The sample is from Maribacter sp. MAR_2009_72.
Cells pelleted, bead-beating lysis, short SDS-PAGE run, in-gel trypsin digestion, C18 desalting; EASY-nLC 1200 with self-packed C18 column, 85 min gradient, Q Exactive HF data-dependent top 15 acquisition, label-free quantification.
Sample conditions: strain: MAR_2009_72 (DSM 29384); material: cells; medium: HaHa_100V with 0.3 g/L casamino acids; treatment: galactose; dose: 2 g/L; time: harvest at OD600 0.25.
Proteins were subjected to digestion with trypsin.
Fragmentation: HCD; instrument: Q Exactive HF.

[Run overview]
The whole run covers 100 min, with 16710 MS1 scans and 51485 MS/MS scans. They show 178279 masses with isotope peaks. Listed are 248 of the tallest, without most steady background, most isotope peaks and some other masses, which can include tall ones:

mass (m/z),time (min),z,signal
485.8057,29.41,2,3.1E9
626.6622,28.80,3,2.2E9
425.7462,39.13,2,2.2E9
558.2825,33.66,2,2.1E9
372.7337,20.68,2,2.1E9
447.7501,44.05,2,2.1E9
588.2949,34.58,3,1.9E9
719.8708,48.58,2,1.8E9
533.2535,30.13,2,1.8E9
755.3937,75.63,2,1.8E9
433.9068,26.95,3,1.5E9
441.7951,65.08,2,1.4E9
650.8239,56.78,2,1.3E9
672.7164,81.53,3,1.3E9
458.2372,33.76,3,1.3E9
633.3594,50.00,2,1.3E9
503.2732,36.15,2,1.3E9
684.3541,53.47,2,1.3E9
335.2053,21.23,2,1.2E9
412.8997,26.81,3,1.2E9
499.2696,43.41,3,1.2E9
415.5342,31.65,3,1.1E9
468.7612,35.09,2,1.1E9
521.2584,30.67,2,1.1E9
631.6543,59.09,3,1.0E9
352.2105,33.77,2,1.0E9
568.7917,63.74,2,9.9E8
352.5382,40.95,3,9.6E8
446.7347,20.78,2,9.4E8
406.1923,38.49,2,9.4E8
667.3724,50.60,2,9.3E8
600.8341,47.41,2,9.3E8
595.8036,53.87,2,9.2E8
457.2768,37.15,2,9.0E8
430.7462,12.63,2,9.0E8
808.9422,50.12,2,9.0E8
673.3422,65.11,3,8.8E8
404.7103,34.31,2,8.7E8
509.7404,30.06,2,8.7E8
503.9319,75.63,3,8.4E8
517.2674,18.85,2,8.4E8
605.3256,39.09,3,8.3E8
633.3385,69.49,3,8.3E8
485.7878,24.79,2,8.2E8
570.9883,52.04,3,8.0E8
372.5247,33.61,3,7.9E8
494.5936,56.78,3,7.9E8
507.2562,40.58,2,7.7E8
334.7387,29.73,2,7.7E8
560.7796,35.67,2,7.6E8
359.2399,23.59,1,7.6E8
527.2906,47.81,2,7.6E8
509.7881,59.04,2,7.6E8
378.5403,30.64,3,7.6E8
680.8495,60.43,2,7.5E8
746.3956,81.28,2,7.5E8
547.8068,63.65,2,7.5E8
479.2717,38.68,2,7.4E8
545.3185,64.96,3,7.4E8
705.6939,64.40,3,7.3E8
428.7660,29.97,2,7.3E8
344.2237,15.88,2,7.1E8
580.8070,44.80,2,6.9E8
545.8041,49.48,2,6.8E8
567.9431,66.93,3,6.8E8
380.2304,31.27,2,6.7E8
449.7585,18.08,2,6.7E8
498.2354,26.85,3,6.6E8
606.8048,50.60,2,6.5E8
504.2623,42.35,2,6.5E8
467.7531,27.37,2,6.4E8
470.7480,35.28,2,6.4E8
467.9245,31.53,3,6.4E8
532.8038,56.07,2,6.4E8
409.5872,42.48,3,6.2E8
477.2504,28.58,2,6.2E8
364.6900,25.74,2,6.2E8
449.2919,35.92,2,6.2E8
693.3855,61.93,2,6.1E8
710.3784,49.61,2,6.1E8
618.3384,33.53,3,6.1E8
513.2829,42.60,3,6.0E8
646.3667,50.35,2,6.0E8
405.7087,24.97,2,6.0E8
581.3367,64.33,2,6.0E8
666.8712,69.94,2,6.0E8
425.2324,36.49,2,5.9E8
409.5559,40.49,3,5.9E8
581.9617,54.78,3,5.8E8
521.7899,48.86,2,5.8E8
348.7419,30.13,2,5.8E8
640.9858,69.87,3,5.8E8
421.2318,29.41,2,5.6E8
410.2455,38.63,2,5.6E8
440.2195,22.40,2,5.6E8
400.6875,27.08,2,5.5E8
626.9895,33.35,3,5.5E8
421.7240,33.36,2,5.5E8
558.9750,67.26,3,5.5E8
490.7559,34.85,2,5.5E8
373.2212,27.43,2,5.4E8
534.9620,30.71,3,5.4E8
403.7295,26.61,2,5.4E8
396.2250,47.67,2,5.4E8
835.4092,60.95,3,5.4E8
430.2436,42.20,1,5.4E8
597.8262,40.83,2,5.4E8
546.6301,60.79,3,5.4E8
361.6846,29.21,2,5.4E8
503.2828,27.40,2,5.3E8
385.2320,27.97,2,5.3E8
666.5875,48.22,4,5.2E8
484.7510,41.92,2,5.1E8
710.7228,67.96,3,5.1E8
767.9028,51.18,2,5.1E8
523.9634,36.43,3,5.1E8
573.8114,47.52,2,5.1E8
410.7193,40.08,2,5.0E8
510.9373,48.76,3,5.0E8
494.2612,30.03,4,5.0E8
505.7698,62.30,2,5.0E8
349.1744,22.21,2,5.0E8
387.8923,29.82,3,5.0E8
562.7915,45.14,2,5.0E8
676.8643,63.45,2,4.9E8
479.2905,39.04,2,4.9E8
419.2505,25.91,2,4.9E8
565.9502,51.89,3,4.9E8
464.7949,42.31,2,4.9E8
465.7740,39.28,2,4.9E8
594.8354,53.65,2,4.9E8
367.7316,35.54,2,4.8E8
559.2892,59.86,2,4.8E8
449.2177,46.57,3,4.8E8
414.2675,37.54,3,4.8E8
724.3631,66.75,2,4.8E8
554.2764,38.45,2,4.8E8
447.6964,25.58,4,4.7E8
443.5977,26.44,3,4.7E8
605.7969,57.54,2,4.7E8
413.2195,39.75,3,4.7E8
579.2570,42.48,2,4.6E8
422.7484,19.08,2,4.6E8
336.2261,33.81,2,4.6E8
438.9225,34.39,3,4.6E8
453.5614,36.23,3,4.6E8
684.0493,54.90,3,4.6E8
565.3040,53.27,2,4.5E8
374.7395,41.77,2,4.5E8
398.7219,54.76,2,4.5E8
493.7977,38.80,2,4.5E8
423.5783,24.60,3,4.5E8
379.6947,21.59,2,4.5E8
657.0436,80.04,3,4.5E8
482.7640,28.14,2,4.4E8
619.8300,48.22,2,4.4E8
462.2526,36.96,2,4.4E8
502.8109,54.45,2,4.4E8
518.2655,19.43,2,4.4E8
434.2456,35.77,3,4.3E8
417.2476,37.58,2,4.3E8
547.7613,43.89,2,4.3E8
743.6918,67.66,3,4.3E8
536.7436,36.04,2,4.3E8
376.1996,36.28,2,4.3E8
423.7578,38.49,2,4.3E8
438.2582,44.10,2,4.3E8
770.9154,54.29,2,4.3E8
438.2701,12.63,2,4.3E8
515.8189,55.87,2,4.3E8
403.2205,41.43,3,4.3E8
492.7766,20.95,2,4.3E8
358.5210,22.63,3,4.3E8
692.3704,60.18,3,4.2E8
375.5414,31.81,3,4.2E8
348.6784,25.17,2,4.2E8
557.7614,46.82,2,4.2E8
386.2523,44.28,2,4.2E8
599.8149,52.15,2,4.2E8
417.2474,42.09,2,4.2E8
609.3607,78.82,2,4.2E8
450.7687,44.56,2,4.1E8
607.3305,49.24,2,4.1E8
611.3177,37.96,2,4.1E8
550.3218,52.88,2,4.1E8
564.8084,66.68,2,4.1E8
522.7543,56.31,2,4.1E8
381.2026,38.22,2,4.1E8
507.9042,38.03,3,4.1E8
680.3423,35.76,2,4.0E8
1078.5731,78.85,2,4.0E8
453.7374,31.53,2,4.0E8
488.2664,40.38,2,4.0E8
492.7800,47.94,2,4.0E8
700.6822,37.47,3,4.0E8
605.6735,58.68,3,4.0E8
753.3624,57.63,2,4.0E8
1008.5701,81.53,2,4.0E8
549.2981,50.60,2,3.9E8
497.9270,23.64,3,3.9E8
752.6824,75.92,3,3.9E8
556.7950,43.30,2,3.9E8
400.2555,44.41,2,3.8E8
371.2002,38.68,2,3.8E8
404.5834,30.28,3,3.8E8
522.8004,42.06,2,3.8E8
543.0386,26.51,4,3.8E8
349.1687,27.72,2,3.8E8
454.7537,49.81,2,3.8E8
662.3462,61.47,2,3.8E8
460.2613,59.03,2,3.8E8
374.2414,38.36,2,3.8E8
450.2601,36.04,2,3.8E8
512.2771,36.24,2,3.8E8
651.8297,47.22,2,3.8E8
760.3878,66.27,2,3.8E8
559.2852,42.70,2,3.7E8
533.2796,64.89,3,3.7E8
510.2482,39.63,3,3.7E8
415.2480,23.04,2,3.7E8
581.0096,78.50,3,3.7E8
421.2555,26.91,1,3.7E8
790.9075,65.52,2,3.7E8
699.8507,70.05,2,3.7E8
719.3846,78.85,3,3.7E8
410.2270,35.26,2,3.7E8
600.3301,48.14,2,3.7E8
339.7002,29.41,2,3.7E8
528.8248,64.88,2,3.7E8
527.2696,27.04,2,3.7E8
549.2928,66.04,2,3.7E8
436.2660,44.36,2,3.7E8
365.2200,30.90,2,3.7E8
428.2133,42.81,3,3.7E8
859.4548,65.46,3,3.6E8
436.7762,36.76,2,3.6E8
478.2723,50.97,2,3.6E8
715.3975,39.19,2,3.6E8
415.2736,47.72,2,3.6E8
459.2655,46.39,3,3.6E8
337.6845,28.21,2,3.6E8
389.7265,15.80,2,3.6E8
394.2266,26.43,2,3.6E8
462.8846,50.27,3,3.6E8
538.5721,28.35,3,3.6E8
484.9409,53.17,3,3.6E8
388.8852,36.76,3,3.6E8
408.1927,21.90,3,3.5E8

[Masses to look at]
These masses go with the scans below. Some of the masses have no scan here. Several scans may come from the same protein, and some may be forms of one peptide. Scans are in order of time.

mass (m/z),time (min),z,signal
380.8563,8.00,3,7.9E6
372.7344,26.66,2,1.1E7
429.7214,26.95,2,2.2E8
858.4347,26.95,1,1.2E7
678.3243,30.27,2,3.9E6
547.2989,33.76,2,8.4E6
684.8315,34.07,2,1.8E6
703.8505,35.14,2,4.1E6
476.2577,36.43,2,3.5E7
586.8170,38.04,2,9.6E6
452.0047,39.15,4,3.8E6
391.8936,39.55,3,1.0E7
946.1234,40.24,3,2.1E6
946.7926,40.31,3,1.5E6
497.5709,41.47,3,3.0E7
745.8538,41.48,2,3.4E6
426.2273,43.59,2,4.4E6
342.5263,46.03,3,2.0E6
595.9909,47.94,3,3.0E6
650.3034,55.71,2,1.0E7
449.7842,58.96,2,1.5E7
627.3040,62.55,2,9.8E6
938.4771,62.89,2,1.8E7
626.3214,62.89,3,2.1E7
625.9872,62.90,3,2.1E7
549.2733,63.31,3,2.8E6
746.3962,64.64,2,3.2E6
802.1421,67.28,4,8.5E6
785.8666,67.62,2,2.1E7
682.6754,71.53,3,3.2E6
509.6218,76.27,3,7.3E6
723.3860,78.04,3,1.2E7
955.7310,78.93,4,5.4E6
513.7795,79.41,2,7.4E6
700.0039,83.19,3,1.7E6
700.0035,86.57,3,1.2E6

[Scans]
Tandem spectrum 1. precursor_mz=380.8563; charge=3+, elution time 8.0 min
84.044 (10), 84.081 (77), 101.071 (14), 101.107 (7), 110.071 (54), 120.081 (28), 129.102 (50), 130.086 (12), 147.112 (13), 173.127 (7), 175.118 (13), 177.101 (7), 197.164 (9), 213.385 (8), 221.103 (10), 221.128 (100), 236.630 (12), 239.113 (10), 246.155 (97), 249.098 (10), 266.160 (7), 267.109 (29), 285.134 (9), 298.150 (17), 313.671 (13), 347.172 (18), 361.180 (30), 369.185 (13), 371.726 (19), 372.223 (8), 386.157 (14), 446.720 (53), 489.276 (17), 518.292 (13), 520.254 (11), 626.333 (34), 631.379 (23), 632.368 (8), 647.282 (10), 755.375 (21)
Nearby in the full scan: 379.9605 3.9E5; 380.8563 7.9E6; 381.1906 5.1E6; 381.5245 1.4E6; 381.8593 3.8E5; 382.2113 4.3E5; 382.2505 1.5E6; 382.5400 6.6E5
Fragment ions: 84.044 (imm. E-H2O), 84.081 (imm. K-NH3), 101.107 (imm. K), 110.071 (imm. H), 120.081 (imm. F), 175.118 (y1), 221.128 (a2), 236.630 (y4-NH3++), 239.113 (internal HE-CO), 246.155 (y2), 249.098 (internal HE-H2O), 266.160 (internal HK), 267.109 (internal HE), 285.134 (internal FH), 298.150 (y7+++), 313.671 (y5++), 347.172 (y8+++), 361.180 (y3), 369.185 (y6-H2O++), 446.720 (y7++), 489.276 (y4), 520.254 (y8++), 626.333 (y5), 755.375 (y6)
Leading candidate: TFHEHKDAR
Estimated confidence: 99%

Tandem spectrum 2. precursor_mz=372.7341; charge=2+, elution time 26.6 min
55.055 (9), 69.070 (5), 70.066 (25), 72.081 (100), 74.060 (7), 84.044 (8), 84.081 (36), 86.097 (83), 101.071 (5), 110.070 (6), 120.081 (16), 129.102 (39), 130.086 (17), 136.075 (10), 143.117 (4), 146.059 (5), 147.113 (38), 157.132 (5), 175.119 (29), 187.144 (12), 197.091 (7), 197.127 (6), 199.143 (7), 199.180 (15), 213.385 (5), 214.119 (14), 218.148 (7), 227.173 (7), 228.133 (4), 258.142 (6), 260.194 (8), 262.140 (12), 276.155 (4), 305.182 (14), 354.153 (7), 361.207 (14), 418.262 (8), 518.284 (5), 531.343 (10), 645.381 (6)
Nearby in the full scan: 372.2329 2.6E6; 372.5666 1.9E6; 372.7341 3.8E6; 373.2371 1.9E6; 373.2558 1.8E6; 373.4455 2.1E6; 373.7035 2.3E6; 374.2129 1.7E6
Fragment ions: 72.081 (imm. V), 84.081 (imm. K-NH3), 86.097 (imm. L/I), 129.102 (y1-H2O), 130.086 (y1-NH3), 147.113 (y1), 197.091 (b2-NH3), 199.180 (internal LI-CO), 214.119 (b2), 218.148 (y2), 227.173 (internal LI), 228.133 (internal NL), 305.182 (y3), 418.262 (y4), 531.343 (y5), 645.381 (y6)
Leading candidate: VNLISAK
Estimated confidence: 99%

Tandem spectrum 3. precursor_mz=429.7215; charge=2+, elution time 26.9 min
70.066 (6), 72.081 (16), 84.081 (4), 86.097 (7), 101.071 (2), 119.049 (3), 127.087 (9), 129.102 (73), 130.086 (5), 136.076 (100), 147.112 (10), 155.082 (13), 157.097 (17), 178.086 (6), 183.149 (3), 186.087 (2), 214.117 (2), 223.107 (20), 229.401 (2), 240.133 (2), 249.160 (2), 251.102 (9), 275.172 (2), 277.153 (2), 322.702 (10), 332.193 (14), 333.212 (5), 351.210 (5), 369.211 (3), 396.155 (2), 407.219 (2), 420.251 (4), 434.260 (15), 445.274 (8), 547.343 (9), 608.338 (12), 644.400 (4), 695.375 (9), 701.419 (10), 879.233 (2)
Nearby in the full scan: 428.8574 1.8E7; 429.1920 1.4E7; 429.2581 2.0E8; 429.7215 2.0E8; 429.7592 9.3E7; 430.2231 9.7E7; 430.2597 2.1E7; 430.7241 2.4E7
Fragment ions: 84.081 (imm. K-NH3), 86.097 (imm. L/I), 101.071 (imm. Q), 129.102 (y1-H2O), 130.086 (y1-NH3), 136.076 (imm. Y), 147.112 (y1), 186.087 (internal GQ), 223.107 (a2), 249.160 (internal YL-CO), 251.102 (b2), 275.172 (y2), 277.153 (internal YL), 332.193 (y3), 396.155 (b3-H2O), 445.274 (y4), 608.338 (y5), 695.375 (y6)
Leading candidate: YSYLGQK
Estimated confidence: 99%
Probable second peptide in the scan: GVGPITSVK/2 at m/z 429.26, with 157.097 (b2), 214.117 (b3), 333.212 (y3), 434.260 (y4), 547.343 (y5), 644.400 (y6), 701.419 (y7)

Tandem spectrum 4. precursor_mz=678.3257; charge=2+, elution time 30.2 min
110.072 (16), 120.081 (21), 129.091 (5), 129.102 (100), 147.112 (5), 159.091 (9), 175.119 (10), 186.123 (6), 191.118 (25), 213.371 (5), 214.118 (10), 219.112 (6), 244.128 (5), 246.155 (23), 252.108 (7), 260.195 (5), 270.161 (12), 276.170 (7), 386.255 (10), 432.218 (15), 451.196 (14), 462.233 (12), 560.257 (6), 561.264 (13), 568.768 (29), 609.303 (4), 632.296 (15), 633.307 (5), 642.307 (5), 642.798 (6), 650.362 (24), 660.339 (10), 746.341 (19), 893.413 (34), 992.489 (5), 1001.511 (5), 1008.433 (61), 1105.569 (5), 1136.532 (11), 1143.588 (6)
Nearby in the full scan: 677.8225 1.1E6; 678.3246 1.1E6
Fragment ions: 120.081 (imm. F), 175.119 (y1), 191.118 (a2), 219.112 (b2), 244.128 (internal KD), 246.155 (y2), 276.170 (internal FK), 432.218 (y4), 462.233 (b4), 560.257 (y10-NH3++), 561.264 (y5), 568.768 (y10++), 609.303 (b5), 632.296 (y6), 642.307 (y11++), 746.341 (y7), 893.413 (y8), 1008.433 (y9), 1136.532 (y10)
Leading candidate: AFKDFNAEGEAR with an M+1 precursor
Estimated confidence: 99%

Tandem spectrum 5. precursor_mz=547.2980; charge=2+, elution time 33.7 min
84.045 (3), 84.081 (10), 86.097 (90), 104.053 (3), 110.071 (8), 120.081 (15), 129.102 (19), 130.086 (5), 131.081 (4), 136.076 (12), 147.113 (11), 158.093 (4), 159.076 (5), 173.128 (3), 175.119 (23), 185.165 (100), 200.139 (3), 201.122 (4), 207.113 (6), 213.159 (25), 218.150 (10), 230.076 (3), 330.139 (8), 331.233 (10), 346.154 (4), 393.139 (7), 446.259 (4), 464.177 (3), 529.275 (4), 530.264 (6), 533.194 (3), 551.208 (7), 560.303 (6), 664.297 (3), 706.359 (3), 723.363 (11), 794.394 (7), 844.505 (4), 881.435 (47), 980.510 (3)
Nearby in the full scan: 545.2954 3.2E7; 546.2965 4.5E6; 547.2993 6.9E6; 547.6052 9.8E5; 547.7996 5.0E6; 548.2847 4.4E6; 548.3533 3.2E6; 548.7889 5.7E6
Fragment ions: 84.081 (imm. K-NH3), 86.097 (imm. L/I), 129.102 (y1-H2O), 130.086 (y1-NH3), 131.081 (internal SA-CO), 136.076 (imm. Y), 147.113 (y1), 159.076 (internal SA), 185.165 (a2), 200.139 (y2-H2O), 201.122 (y2-NH3), 213.159 (b2), 218.150 (y2), 230.076 (internal ND), 331.233 (y3), 393.139 (internal YND), 446.259 (y4), 464.177 (internal AYND), 560.303 (y5), 723.363 (y6), 881.435 (y8), 980.510 (y9)
Leading candidate: LVSAYNDIAK
Estimated confidence: 99%

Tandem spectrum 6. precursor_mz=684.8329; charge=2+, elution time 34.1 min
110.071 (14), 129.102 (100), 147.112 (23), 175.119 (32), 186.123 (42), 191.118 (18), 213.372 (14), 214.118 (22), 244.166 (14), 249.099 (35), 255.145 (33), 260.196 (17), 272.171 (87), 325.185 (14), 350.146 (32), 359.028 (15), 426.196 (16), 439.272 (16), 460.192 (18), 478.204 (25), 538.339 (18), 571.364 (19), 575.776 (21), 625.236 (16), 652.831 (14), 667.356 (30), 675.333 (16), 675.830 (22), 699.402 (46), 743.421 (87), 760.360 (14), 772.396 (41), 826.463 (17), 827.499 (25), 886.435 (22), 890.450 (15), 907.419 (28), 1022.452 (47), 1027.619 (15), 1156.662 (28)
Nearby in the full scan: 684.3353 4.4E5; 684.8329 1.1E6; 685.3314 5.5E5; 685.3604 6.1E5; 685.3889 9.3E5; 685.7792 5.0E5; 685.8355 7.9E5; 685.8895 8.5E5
Fragment ions: 175.119 (y1), 191.118 (a2), 575.776 (y10++), 675.830 (precursor-H2O++), 760.360 (y7), 907.419 (y8), 1022.452 (y9)
Leading candidate: AFKDFNAEGE(+14.02)AR
Estimated confidence: 20%
Not ruled out: AFKDFNAE(+14.02)GEAR [20%]
The doubt is over which residue is modified.

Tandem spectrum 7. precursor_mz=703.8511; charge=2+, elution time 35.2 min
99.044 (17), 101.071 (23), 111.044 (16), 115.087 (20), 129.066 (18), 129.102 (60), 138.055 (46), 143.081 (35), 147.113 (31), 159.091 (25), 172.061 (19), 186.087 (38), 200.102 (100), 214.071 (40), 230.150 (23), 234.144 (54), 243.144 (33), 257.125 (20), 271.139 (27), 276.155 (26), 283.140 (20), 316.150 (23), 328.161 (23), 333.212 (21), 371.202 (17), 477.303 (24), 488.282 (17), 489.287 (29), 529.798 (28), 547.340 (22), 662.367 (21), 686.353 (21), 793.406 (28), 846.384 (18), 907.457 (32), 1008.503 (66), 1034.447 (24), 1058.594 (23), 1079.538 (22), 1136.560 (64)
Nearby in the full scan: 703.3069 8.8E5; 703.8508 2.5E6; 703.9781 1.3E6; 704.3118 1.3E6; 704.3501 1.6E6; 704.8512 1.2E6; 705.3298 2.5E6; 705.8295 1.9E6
Fragment ions: 101.071 (internal AG-CO), 115.087 (a2), 129.066 (internal AG), 129.102 (y1-H2O), 143.081 (b2), 147.113 (y1), 186.087 (internal GAG), 200.102 (b3), 234.144 (y2), 243.144 (a4), 257.125 (internal AGAG), 271.139 (b4), 328.161 (b5), 333.212 (y3), 547.340 (y5), 662.367 (y6), 793.406 (y7), 907.457 (y8), 1008.503 (y9), 1079.538 (y10), 1136.560 (y11)
Leading candidate: AAGAGATNMDTLVSK
Estimated confidence: 99%

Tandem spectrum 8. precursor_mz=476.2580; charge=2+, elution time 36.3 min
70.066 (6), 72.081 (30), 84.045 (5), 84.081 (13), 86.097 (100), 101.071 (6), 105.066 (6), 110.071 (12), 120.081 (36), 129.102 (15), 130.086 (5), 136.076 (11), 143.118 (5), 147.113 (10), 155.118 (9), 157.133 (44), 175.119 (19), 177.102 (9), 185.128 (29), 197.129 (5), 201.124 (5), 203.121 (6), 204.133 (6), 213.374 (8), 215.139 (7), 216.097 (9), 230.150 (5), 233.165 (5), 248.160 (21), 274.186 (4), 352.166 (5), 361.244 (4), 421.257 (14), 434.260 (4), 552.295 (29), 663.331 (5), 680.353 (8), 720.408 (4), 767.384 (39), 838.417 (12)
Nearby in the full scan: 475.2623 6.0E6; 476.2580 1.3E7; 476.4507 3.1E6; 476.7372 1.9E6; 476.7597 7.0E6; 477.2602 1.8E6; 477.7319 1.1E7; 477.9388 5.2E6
Fragment ions: 72.081 (imm. V), 84.045 (imm. Q-NH3), 86.097 (imm. L/I), 101.071 (imm. Q), 120.081 (imm. F), 157.133 (a2), 175.119 (y1), 185.128 (b2), 216.097 (internal SQ), 274.186 (y2), 421.257 (y3), 552.295 (y4), 663.331 (y5-NH3), 680.353 (y5), 767.384 (y6), 838.417 (y7)
Leading candidate: LASQMFVR
Estimated confidence: 99%
Source protein: CarboxypepD_reg-like domain-containing protein (SAMN05192540_2330, A0A1H4PNY1, Maribacter dokdonensis)

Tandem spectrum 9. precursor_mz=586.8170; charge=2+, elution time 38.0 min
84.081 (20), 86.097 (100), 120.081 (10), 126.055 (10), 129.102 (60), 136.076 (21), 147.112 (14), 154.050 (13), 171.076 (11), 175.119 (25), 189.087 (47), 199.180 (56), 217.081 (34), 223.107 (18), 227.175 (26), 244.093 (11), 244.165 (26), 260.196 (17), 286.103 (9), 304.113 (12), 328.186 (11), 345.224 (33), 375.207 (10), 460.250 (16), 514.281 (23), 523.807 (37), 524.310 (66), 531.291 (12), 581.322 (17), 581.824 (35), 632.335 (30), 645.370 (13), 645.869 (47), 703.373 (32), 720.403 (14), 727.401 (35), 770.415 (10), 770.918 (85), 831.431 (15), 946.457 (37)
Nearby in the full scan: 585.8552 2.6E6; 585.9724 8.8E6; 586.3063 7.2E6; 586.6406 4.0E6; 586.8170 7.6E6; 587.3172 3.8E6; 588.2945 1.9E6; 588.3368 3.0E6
Fragment ions: 86.097 (imm. L/I), 175.119 (y1), 199.180 (a2), 227.175 (b2), 244.093 (internal AN(+0.98)G), 345.224 (y3), 460.250 (y4), 531.291 (y5), 632.335 (y6), 703.373 (y7), 831.431 (y8), 946.457 (y9)
Leading candidate: ILDQATAN(+0.98)GLR
Estimated confidence: 99%

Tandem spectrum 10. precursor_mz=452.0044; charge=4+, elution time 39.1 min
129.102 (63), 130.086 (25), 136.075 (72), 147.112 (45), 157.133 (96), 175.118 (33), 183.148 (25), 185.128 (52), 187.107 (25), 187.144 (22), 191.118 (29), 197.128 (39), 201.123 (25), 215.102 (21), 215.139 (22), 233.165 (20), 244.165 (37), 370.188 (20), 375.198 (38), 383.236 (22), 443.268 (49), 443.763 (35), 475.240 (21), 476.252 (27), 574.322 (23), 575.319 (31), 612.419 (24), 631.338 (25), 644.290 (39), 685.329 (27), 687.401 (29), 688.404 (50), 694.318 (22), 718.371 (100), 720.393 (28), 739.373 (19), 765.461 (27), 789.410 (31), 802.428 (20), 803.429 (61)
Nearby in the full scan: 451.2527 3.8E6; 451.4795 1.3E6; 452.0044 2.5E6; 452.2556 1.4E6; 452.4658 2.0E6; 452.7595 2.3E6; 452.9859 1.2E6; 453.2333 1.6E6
Fragment ions: 129.102 (y1-H2O), 130.086 (y1-NH3), 136.075 (imm. Y), 147.112 (y1), 187.144 (a2), 197.128 (b2-H2O), 215.139 (b2), 476.252 (y4)
Leading candidate: TLRDAGKPLYTITPMK
Estimated confidence: 60%

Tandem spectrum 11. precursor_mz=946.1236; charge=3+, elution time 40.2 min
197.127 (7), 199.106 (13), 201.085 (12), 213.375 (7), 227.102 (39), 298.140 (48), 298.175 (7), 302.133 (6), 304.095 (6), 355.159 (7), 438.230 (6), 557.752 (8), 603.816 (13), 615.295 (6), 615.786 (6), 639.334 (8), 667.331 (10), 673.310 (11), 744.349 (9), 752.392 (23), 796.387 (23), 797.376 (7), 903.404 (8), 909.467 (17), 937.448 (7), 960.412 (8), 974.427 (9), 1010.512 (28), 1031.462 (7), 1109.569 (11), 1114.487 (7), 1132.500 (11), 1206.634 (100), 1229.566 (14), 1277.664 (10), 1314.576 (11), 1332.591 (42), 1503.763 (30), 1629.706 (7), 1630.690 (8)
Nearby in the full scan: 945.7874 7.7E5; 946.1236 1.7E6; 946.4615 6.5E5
Fragment ions: 197.127 (internal PV), 199.106 (internal EP-CO), 201.085 (b2), 227.102 (internal EP), 298.140 (internal AEP), 298.175 (internal PVT), 302.133 (b3), 355.159 (b4-H2O), 438.230 (y3), 557.752 (b12-H2O++), 603.816 (y10++), 639.334 (y11++), 667.331 (y5), 752.392 (y13++), 796.387 (y6), 903.404 (b9), 909.467 (y7), 974.427 (b10), 1010.512 (y8), 1031.462 (b11), 1109.569 (y9), 1114.487 (b12-H2O), 1132.500 (b12), 1206.634 (y10), 1277.664 (y11), 1314.576 (b14-H2O), 1332.591 (b14), 1503.763 (y13), 1629.706 (b17)
Leading candidate: AETASEAKDAGTAEPEAPVTIETQYQK with an M+1 precursor
Estimated confidence: 99%

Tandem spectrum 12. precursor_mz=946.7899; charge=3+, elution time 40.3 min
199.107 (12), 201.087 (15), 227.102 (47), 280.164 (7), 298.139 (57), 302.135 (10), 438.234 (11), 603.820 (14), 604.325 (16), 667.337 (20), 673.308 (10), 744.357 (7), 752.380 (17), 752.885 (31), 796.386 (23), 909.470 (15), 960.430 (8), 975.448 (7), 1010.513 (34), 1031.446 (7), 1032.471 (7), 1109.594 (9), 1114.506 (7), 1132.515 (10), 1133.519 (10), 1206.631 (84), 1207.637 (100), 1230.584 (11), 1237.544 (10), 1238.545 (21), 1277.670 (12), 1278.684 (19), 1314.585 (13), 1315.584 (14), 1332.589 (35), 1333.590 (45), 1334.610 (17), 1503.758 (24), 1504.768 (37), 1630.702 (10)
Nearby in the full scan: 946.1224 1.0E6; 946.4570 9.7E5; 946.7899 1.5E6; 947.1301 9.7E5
Fragment ions: 199.107 (internal EP-CO), 201.087 (b2), 227.102 (internal EP), 298.139 (internal AEP), 302.135 (b3), 438.234 (y3), 603.820 (y10++), 604.325 (y10++ isotope), 667.337 (y5), 752.380 (y13++), 752.885 (y13++ isotope), 796.386 (y6), 909.470 (y7), 1010.513 (y8), 1031.446 (b11), 1109.594 (y9), 1114.506 (b12-H2O), 1132.515 (b12), 1133.519 (b12 isotope), 1206.631 (y10), 1207.637 (y10 isotope), 1277.670 (y11), 1278.684 (y11 isotope), 1314.585 (b14-H2O), 1315.584 (b14-NH3), 1332.589 (b14), 1333.590 (b14 isotope), 1503.758 (y13), 1504.768 (y13 isotope)
Leading candidate: AETASEAKDAGTAEPEAPVTIETQYQK with an M+3 precursor
Estimated confidence: 99%

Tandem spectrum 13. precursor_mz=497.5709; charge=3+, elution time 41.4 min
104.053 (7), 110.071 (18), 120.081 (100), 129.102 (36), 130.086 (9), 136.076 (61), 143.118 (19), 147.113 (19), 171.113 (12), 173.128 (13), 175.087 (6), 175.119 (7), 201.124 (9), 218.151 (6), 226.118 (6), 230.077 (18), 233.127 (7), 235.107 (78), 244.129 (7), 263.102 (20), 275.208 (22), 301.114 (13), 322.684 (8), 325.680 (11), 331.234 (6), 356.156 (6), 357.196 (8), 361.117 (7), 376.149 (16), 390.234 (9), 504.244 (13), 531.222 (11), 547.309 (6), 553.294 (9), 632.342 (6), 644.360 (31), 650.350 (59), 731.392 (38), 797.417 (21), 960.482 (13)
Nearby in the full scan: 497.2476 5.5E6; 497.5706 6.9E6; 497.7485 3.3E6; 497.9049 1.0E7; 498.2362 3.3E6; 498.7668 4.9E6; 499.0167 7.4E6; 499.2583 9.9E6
Fragment ions: 104.053 (imm. M), 120.081 (imm. F), 129.102 (y1-H2O), 130.086 (y1-NH3), 136.076 (imm. Y), 143.118 (a2), 147.113 (y1), 171.113 (b2), 230.077 (internal DN), 244.129 (internal DK), 275.208 (y2), 301.114 (internal ADN), 325.680 (y5++), 361.117 (internal DNM), 376.149 (internal PYD), 390.234 (y3), 504.244 (internal PYDK), 531.222 (b5), 553.294 (y4), 632.342 (y5-H2O), 650.350 (y5), 797.417 (y6), 960.482 (y7)
Leading candidate: VADNMYFPYDKK
Estimated confidence: 99%

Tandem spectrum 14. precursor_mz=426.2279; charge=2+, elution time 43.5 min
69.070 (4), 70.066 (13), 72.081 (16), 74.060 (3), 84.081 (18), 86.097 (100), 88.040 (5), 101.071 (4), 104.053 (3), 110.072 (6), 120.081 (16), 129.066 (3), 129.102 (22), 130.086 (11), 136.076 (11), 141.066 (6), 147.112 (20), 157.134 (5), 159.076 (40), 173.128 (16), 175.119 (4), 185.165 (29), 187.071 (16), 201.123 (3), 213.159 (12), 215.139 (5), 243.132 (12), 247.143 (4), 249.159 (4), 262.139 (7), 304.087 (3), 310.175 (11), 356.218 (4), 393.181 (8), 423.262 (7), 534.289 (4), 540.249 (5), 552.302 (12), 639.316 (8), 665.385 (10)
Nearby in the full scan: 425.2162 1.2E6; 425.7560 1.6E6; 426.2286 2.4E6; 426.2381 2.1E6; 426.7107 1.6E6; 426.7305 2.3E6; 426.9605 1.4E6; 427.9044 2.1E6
Fragment ions: 84.081 (imm. K-NH3), 86.097 (imm. L/I), 88.040 (a1), 129.102 (y1-H2O), 130.086 (y1-NH3), 136.076 (imm. Y), 147.112 (y1), 159.076 (a2), 187.071 (b2), 215.139 (internal LE-CO), 243.132 (internal LE), 310.175 (y2), 356.218 (internal LEL), 423.262 (y3), 534.289 (y4-H2O), 552.302 (y4), 665.385 (y5)
Leading candidate: DALELYK
Estimated confidence: 99%
Source protein: CarboxypepD_reg-like domain-containing protein (SAMN05192540_2330, A0A1H4PNY1, Maribacter dokdonensis)

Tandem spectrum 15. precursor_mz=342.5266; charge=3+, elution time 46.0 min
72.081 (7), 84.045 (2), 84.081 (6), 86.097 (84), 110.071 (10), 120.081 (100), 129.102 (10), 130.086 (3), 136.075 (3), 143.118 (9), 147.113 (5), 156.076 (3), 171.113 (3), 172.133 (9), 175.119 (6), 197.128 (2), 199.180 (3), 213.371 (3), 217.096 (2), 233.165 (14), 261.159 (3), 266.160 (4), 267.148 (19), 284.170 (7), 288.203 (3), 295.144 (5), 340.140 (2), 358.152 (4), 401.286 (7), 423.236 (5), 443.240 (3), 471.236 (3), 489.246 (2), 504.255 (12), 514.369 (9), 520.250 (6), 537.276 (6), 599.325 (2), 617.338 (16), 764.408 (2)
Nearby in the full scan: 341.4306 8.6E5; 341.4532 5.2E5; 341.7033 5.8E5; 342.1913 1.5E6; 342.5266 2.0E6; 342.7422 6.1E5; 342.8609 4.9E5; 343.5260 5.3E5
Fragment ions: 84.081 (imm. K-NH3), 86.097 (imm. L/I), 110.071 (imm. H), 120.081 (imm. F), 129.102 (y1-H2O), 130.086 (y1-NH3), 136.075 (imm. Y), 143.118 (internal LG-CO), 147.113 (y1), 171.113 (internal LG), 233.165 (a2), 261.159 (b2), 266.160 (y2-H2O), 267.148 (y2-NH3), 284.170 (y2), 295.144 (internal FF), 358.152 (internal GYH), 471.236 (internal LGYH), 504.255 (y4), 617.338 (y5), 764.408 (y6)
Leading candidate: IFFLGYHK with an M+1 precursor
Estimated confidence: 99%
Source protein: Cytosine-specific methyltransferase (SAMN05192545_3427, A0ABY0UXH5, Maribacter dokdonensis)

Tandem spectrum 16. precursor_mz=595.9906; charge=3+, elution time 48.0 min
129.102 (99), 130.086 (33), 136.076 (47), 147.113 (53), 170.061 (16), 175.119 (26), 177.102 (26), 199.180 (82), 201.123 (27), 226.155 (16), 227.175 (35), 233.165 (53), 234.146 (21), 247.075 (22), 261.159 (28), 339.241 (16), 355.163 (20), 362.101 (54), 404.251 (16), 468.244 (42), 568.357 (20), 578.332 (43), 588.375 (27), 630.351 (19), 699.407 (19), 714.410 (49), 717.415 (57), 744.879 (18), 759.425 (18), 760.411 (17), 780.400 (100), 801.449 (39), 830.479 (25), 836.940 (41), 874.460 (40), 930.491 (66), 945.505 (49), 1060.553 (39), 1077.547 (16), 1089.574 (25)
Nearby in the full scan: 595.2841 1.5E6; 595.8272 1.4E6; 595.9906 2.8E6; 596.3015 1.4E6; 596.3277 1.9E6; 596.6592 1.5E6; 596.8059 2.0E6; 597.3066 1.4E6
Fragment ions: 129.102 (y1-H2O), 130.086 (y1-NH3), 147.113 (y1), 199.180 (a2), 227.175 (b2), 630.351 (y12++), 744.879 (y14++), 759.425 (y7), 780.400 (y15++), 836.940 (y16++), 874.460 (y8), 1089.574 (y10)
Leading candidate: ILANDGISKN(+0.98)GIEALEK
Estimated confidence: 90%

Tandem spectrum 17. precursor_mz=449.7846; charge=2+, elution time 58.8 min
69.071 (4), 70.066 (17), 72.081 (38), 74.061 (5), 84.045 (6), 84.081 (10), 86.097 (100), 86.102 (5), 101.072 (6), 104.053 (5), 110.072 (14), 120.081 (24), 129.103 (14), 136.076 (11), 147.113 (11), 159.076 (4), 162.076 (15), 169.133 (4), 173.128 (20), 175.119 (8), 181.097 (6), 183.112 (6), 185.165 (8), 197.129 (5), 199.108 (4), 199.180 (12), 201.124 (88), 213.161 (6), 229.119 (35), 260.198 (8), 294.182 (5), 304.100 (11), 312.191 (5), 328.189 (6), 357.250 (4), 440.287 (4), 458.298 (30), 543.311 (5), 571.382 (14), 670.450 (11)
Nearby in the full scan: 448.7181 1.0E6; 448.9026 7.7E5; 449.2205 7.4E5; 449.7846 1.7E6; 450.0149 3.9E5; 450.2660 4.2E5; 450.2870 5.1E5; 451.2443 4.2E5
Fragment ions: 70.066 (imm. P), 72.081 (imm. V), 74.061 (imm. T), 84.081 (imm. K-NH3), 86.097 (imm. L/I), 129.103 (y1-H2O), 147.113 (y1), 181.097 (internal PT-H2O), 185.165 (internal LV-CO), 199.108 (internal PT), 201.124 (a2), 213.161 (internal LV), 229.119 (b2), 260.198 (y2), 294.182 (internal LPT-H2O), 312.191 (internal LPT), 328.189 (b3), 440.287 (y4-H2O), 458.298 (y4), 571.382 (y5), 670.450 (y6)
Leading candidate: DLVLPTLK
Estimated confidence: 99%

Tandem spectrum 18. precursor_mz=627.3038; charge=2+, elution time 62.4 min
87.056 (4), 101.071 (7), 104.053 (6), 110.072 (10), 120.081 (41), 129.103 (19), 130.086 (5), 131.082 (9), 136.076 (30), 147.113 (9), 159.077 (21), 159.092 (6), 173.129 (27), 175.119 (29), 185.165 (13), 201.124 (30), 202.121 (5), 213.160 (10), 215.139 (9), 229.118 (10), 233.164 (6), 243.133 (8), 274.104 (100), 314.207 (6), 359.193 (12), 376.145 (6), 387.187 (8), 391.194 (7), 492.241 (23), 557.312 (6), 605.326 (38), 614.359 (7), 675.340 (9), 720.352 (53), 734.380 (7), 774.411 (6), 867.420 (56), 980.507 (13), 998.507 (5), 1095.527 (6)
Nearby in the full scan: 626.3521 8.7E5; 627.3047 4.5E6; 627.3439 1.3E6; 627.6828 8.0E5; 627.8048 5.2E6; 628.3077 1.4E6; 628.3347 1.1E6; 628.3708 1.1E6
Fragment ions: 120.081 (imm. F), 131.082 (a2), 159.077 (b2), 175.119 (y1), 201.124 (internal DL-CO), 215.139 (internal LT), 229.118 (internal DL), 274.104 (b3), 359.193 (a4), 387.187 (b4), 391.194 (y3), 492.241 (y4), 605.326 (y5), 720.352 (y6), 867.420 (y7), 980.507 (y8), 1095.527 (y9)
Leading candidate: TGDLFDLTTDR
Estimated confidence: 99%

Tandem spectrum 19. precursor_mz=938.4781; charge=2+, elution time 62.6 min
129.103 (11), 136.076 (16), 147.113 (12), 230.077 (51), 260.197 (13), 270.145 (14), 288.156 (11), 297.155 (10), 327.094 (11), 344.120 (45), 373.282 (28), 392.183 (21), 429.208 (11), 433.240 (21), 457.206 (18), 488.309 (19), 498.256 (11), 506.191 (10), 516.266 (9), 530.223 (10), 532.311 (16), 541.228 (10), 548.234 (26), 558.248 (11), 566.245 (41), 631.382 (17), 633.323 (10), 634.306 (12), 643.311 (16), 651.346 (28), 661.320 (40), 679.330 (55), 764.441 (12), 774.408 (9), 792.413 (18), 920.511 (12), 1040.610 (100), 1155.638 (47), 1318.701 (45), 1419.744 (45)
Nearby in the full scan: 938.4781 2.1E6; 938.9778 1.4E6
Fragment ions: 129.103 (y1-H2O), 136.076 (imm. Y), 147.113 (y1), 230.077 (b2), 297.155 (internal PAQ), 327.094 (b3-NH3), 344.120 (b3), 429.208 (a4), 433.240 (y5), 457.206 (b4), 532.311 (y6), 541.228 (b5-NH3), 558.248 (b5), 631.382 (y7), 651.346 (y13-NH3++), 1040.610 (y11), 1155.638 (y12), 1318.701 (y13), 1419.744 (y14)
Leading candidate: DNNLTYDPAQIVVSAGAK
Estimated confidence: 99%

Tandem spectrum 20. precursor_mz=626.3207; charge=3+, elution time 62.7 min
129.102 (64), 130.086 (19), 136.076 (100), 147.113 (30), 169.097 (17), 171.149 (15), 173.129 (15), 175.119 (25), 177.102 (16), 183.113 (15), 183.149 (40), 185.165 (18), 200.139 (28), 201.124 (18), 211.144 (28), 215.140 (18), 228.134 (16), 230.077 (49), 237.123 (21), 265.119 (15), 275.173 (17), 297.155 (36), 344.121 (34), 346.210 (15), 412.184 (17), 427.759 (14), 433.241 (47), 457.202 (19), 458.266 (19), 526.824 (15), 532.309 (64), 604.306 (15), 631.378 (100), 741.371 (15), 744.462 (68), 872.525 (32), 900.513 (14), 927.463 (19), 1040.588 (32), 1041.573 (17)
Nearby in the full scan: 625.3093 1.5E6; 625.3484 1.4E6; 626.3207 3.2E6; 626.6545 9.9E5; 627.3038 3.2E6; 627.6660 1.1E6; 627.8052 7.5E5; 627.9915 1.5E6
Fragment ions: 129.102 (y1-H2O), 130.086 (y1-NH3), 136.076 (imm. Y), 147.113 (y1), 169.097 (internal PA), 200.139 (y2-H2O), 201.124 (y2-NH3), 215.140 (internal LT), 228.134 (internal NL), 230.077 (b2), 237.123 (internal TY-CO), 265.119 (internal TY), 275.173 (y3), 297.155 (internal PAQ), 344.121 (b3), 346.210 (y4), 412.184 (internal DPAQ), 427.759 (y9-H2O++), 433.241 (y5), 457.202 (b4), 532.309 (y6), 631.378 (y7), 744.462 (y8), 872.525 (y9)
Leading candidate: DNNLTYDPAQIVVSAGAK with an M+1 precursor
Estimated confidence: 99%

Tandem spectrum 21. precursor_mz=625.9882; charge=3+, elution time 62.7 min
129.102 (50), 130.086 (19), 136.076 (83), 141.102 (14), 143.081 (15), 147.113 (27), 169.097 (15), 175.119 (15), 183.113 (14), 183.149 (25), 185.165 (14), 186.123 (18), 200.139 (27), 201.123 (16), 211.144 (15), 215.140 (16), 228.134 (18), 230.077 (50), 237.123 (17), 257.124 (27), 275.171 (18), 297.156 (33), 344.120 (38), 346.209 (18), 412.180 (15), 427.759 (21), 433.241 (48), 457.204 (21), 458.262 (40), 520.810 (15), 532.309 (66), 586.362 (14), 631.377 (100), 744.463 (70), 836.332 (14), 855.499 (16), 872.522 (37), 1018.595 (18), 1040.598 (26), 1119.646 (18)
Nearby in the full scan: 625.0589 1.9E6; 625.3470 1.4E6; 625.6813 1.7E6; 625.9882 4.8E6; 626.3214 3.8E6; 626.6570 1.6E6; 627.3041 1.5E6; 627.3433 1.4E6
Same neutral mass as scan 19, in a different charge state and at about the same time. Shared peaks include scan 19's b2, b3, b4, y1, y5, y6 and y7.
Fragment ions: 129.102 (y1-H2O), 130.086 (y1-NH3), 136.076 (imm. Y), 141.102 (internal PA-CO), 147.113 (y1), 169.097 (internal PA), 200.139 (y2-H2O), 201.123 (y2-NH3), 215.140 (internal LT), 228.134 (internal NL), 230.077 (b2), 275.171 (y3), 297.156 (internal PAQ), 344.120 (b3), 346.209 (y4), 412.180 (internal DPAQ), 427.759 (y9-H2O++), 433.241 (y5), 457.204 (b4), 520.810 (y11++), 532.309 (y6), 631.377 (y7), 744.463 (y8), 855.499 (y9-NH3), 872.522 (y9)
Leading candidate: DNNLTYDPAQIVVSAGAK
Estimated confidence: 99%

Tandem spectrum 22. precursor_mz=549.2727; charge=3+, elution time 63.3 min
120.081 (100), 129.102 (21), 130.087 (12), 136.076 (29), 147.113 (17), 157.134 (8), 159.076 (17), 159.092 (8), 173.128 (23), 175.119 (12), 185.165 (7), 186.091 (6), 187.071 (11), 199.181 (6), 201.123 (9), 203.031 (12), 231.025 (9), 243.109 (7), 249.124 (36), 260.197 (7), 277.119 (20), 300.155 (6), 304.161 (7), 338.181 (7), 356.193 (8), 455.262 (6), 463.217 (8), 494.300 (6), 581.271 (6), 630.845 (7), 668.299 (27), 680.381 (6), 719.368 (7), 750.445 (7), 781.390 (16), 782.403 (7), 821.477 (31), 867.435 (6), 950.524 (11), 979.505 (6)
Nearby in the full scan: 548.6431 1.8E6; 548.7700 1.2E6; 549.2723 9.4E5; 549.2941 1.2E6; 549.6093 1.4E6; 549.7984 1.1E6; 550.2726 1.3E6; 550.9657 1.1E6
Fragment ions: 120.081 (imm. F), 136.076 (imm. Y), 173.128 (a2), 175.119 (y1), 201.123 (b2), 338.181 (y2), 581.271 (y4), 668.299 (y5), 781.390 (y6)
Leading candidate: TVTSFSELLSNEYR
Estimated confidence: 90%

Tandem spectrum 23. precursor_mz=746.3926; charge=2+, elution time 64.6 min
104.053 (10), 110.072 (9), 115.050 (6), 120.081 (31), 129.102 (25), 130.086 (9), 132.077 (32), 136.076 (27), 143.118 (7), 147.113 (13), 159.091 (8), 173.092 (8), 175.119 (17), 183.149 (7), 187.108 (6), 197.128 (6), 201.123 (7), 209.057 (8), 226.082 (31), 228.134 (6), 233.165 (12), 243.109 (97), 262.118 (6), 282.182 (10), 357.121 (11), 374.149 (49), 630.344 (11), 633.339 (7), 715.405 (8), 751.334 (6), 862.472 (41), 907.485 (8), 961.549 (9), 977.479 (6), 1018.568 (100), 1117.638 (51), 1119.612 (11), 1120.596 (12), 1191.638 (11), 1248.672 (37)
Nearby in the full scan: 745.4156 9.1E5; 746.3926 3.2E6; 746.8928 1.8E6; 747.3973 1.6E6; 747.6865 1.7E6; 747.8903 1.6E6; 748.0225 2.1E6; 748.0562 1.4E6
Fragment ions: none
Leading candidate: no confident match

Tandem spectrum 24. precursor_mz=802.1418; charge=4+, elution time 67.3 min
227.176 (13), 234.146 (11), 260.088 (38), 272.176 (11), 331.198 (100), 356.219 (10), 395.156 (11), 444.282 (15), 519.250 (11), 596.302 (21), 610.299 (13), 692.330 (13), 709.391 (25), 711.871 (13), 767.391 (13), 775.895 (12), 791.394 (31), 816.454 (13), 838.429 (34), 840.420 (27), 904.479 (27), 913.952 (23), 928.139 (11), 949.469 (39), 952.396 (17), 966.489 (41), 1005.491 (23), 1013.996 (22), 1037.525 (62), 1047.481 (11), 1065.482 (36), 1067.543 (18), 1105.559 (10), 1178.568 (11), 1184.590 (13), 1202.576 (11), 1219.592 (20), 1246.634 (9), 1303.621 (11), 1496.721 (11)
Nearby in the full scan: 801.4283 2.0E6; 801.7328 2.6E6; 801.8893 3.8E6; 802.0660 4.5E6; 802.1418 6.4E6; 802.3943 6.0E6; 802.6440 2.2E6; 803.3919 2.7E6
Fragment ions: 227.176 (internal LL), 234.146 (y2), 260.088 (b3), 272.176 (y5++), 331.198 (y3), 356.219 (internal LLE), 444.282 (y4), 711.871 (y13++), 767.391 (y14-NH3++), 775.895 (y14++), 816.454 (y8), 840.420 (y15++), 913.952 (y16++), 928.139 (y25+++), 949.469 (y17++), 952.396 (b9), 1005.491 (y18-NH3++), 1013.996 (y18++), 1047.481 (b10-H2O), 1065.482 (b10), 1067.543 (y10), 1178.568 (b11)
Leading candidate: SGDYSQADKLLEAFEQNQINHGSEVLPSK with an M+1 precursor
Estimated confidence: 98%

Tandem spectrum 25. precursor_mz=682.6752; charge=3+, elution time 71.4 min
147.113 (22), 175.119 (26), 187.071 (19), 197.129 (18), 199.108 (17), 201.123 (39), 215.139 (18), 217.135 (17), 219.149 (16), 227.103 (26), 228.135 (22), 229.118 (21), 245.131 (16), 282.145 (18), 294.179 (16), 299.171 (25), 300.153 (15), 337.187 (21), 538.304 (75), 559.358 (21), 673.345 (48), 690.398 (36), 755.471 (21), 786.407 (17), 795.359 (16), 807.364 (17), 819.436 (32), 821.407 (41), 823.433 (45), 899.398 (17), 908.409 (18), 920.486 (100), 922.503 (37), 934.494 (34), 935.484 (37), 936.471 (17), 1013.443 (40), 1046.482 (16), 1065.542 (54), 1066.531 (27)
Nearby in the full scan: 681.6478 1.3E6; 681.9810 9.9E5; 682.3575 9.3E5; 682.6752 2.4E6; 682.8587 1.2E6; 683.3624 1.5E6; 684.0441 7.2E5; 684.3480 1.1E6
Fragment ions: 175.119 (y1), 337.187 (y6-NH3++), 559.358 (y5), 673.345 (y12-NH3++), 690.398 (y6), 819.436 (y7), 899.398 (b8), 920.486 (y8), 1013.443 (b9)
Leading candidate: NGLHDFTNNITEMTAVLR
Estimated confidence: 90%

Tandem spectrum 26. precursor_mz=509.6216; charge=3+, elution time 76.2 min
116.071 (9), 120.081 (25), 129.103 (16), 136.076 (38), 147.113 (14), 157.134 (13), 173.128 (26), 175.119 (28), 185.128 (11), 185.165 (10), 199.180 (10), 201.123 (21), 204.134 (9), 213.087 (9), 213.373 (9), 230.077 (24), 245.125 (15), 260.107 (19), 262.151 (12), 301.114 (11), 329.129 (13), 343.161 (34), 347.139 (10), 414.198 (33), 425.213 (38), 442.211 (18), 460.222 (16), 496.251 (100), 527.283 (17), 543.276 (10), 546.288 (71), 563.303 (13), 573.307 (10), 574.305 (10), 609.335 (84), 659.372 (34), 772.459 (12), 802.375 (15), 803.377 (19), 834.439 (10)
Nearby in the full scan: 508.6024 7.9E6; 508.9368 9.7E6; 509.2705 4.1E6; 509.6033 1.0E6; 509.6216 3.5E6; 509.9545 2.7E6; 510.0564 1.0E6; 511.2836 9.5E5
Fragment ions: 129.103 (y1-H2O), 147.113 (y1), 230.077 (b2), 301.114 (internal GEN), 343.161 (b3), 414.198 (b4), 527.283 (b5), 546.288 (y5), 659.372 (y6), 772.459 (y7)
Leading candidate: NDLAIVELLGENVK
Estimated confidence: 99%
Probable second peptide in the scan: MQSLINDLLAYSR/3 at m/z 508.60, with 175.119 (y1), 260.107 (b2), 262.151 (y2), 347.139 (b3), 425.213 (y3), 460.222 (b4), 496.251 (y4), 573.307 (b5), 609.335 (y5), 802.375 (b7)

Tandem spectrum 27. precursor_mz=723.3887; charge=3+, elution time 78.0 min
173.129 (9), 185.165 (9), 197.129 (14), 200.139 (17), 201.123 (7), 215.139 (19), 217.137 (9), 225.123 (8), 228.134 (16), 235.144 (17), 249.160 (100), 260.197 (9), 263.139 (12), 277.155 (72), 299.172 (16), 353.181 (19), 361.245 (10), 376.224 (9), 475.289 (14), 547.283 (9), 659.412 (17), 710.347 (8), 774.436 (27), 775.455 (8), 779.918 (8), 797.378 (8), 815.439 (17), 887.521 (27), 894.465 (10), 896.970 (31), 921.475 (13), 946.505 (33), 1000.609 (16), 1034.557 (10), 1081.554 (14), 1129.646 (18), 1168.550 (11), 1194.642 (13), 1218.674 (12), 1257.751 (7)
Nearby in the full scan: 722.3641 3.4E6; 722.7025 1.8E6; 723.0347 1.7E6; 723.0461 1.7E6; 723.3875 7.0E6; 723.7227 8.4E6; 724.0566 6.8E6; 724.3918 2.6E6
Fragment ions: 197.129 (internal TL-H2O), 200.139 (internal IN-CO), 215.139 (internal TL), 228.134 (internal IN), 235.144 (internal YV-CO), 249.160 (a2), 260.197 (y2), 263.139 (internal YV), 277.155 (b2), 299.172 (internal AIN), 361.245 (y3), 376.224 (b3), 475.289 (y4), 659.412 (y6), 774.436 (y7), 779.918 (y14++), 815.439 (y15++), 887.521 (y8), 896.970 (y16++), 946.505 (y17++), 1000.609 (y9), 1129.646 (y10), 1168.550 (b10), 1257.751 (y11)
Leading candidate: LYVYADGEKEIIDAINTLK
Estimated confidence: 99%

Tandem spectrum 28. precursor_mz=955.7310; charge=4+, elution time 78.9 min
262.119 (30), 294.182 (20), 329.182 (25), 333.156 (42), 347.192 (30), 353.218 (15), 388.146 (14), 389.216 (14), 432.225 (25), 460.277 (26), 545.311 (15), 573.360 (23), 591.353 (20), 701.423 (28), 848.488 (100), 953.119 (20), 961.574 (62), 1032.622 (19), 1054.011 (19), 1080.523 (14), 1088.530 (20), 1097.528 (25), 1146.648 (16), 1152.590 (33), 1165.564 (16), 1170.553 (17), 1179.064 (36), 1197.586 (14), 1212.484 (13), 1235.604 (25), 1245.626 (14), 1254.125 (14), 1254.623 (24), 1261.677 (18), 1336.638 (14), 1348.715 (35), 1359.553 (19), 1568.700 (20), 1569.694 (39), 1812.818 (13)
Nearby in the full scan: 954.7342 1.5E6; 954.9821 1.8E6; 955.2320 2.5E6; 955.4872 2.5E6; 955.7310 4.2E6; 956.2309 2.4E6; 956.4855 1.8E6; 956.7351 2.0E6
Fragment ions: 262.119 (b2), 329.182 (y3-H2O), 333.156 (b3), 347.192 (y3), 388.146 (internal SDNA), 389.216 (internal LFQ), 432.225 (b4), 460.277 (y4), 545.311 (b5), 573.360 (y5), 701.423 (y6), 848.488 (y7), 953.119 (b25+++), 961.574 (y8), 1032.622 (y9), 1054.011 (b18++), 1080.523 (b9), 1088.530 (b19-H2O++), 1097.528 (b19++), 1146.648 (y10), 1170.553 (b20-NH3++), 1179.064 (b20++), 1235.604 (b21++), 1254.125 (y22-H2O++), 1254.623 (y22-NH3++), 1261.677 (y11), 1336.638 (b23++), 1348.715 (y12)
Leading candidate: FNAVIYKEDNVQGDREIDSYISDNALFQLLEAK with an M+2 precursor
Estimated confidence: 99%

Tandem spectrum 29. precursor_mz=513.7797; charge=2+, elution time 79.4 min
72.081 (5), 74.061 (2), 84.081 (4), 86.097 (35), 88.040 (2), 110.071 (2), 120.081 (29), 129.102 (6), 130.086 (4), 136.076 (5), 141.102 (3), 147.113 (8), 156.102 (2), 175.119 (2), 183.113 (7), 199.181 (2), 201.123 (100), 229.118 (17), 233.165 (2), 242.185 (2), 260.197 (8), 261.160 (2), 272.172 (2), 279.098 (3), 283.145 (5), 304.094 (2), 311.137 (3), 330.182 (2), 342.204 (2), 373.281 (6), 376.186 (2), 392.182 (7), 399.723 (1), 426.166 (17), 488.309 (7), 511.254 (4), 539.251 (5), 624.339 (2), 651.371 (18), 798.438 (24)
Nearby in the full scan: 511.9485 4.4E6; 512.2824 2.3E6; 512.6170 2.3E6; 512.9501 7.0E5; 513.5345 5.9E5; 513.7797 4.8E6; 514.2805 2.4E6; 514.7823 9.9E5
Fragment ions: 84.081 (imm. K-NH3), 86.097 (imm. L/I), 88.040 (a1), 120.081 (imm. F), 129.102 (y1-H2O), 130.086 (y1-NH3), 136.076 (imm. Y), 147.113 (y1), 201.123 (a2), 229.118 (b2), 233.165 (internal LF-CO), 242.185 (y2-H2O), 260.197 (y2), 261.160 (internal LF), 279.098 (internal YD), 283.145 (internal FY-CO), 311.137 (internal FY), 342.204 (internal DLL), 373.281 (y3), 376.186 (b3), 392.182 (internal YDL), 399.723 (y6++), 426.166 (internal FYD), 488.309 (y4), 511.254 (a4), 539.251 (b4), 651.371 (y5), 798.438 (y6)
Leading candidate: DLFYDLLK
Estimated confidence: 99%

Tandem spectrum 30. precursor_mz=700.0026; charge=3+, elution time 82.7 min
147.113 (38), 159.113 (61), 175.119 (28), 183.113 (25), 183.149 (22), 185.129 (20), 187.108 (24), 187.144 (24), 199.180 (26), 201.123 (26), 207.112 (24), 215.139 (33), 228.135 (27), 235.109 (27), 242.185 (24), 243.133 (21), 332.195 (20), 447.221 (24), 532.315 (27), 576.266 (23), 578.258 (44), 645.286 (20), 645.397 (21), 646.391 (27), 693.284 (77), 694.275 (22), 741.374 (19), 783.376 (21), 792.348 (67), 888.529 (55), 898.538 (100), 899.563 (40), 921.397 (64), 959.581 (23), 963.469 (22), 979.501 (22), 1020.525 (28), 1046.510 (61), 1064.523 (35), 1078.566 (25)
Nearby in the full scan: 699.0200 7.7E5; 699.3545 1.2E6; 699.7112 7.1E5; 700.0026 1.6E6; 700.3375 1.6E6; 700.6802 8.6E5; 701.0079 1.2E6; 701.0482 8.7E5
Fragment ions: 147.113 (y1), 201.123 (y2-NH3), 207.112 (a2), 235.109 (b2), 332.195 (y3), 447.221 (y4), 578.258 (y5), 693.284 (y6), 792.348 (y7), 921.397 (y8), 963.469 (b8), 1046.510 (b9-H2O), 1064.523 (b9)
Leading candidate: FSAPHFYLTIEVDMDNAK
Estimated confidence: 99%

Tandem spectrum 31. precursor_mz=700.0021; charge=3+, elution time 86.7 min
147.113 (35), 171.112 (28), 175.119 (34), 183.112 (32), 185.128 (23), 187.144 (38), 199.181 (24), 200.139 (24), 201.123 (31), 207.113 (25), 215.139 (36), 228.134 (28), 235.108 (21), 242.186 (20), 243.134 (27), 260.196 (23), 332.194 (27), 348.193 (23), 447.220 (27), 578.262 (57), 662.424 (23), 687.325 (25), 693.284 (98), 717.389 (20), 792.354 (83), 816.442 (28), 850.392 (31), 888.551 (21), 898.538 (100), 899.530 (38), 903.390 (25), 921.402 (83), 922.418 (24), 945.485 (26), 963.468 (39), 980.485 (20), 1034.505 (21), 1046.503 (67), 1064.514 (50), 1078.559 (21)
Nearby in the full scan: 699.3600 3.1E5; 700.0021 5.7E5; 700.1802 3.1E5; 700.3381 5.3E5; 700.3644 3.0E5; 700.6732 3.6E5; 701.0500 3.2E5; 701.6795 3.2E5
The same precursor as scan 30, but 4 min later. Shared peaks include that scan's b9, y1, y3, y4, y5, y6, y7 and y8.
Fragment ions: 147.113 (y1), 187.144 (internal LT-CO), 200.139 (y2-H2O), 201.123 (y2-NH3), 207.113 (a2), 215.139 (internal LT), 235.108 (b2), 243.134 (internal IE), 332.194 (y3), 447.220 (y4), 578.262 (y5), 687.325 (b6), 693.284 (y6), 792.354 (y7), 850.392 (b7), 903.390 (y8-H2O), 921.402 (y8), 963.468 (b8), 1046.503 (b9-H2O), 1064.514 (b9)
Leading candidate: FSAPHFYLTIEVDMDNAK
Estimated confidence: 99%

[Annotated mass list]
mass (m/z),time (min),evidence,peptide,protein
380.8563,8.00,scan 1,TFHEHKDAR,-
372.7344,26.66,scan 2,VNLISAK,-
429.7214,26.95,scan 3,YSYLGQK,-
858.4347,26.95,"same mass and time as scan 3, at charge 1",YSYLGQK,-
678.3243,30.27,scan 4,AFKDFNAEGEAR with an M+1 precursor,-
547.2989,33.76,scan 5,LVSAYNDIAK,-
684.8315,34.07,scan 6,AFKDFNAEGE(+14.02)AR (only a guess),-
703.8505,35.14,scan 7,AAGAGATNMDTLVSK,-
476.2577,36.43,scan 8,LASQMFVR,CarboxypepD_reg-like domain-containing protein (A0A1H4PNY1)
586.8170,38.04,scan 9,ILDQATAN(+0.98)GLR,-
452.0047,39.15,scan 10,TLRDAGKPLYTITPMK (uncertain),-
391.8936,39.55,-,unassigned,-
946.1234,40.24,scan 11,AETASEAKDAGTAEPEAPVTIETQYQK with an M+1 precursor,-
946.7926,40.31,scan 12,AETASEAKDAGTAEPEAPVTIETQYQK with an M+3 precursor,-
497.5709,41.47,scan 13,VADNMYFPYDKK,-
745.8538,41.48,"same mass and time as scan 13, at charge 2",VADNMYFPYDKK,-
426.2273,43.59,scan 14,DALELYK,CarboxypepD_reg-like domain-containing protein (A0A1H4PNY1)
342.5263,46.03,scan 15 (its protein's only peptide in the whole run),IFFLGYHK with an M+1 precursor,Cytosine-specific methyltransferase (A0ABY0UXH5) (rests on one peptide)
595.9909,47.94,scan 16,ILANDGISKN(+0.98)GIEALEK,-
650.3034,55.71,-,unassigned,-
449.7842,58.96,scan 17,DLVLPTLK,-
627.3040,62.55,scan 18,TGDLFDLTTDR,-
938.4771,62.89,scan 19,DNNLTYDPAQIVVSAGAK,-
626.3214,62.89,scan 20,DNNLTYDPAQIVVSAGAK with an M+1 precursor,-
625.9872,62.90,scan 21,DNNLTYDPAQIVVSAGAK,-
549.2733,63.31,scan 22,TVTSFSELLSNEYR,-
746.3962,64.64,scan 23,unassigned,-
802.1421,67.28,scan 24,SGDYSQADKLLEAFEQNQINHGSEVLPSK with an M+1 precursor,-
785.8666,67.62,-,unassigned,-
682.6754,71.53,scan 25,NGLHDFTNNITEMTAVLR,-
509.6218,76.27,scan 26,NDLAIVELLGENVK,-
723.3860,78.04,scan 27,LYVYADGEKEIIDAINTLK,-
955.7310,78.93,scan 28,FNAVIYKEDNVQGDREIDSYISDNALFQLLEAK with an M+2 precursor,-
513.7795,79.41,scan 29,DLFYDLLK,-
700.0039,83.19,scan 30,FSAPHFYLTIEVDMDNAK,-
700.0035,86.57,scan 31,FSAPHFYLTIEVDMDNAK,-

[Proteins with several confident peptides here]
- Scans 8 and 14: 2 peptides of CarboxypepD_reg-like domain-containing protein (SAMN05192540_2330, A0A1H4PNY1, Maribacter dokdonensis). These scans cover residues 190-196 and 299-306 of its 437 residues.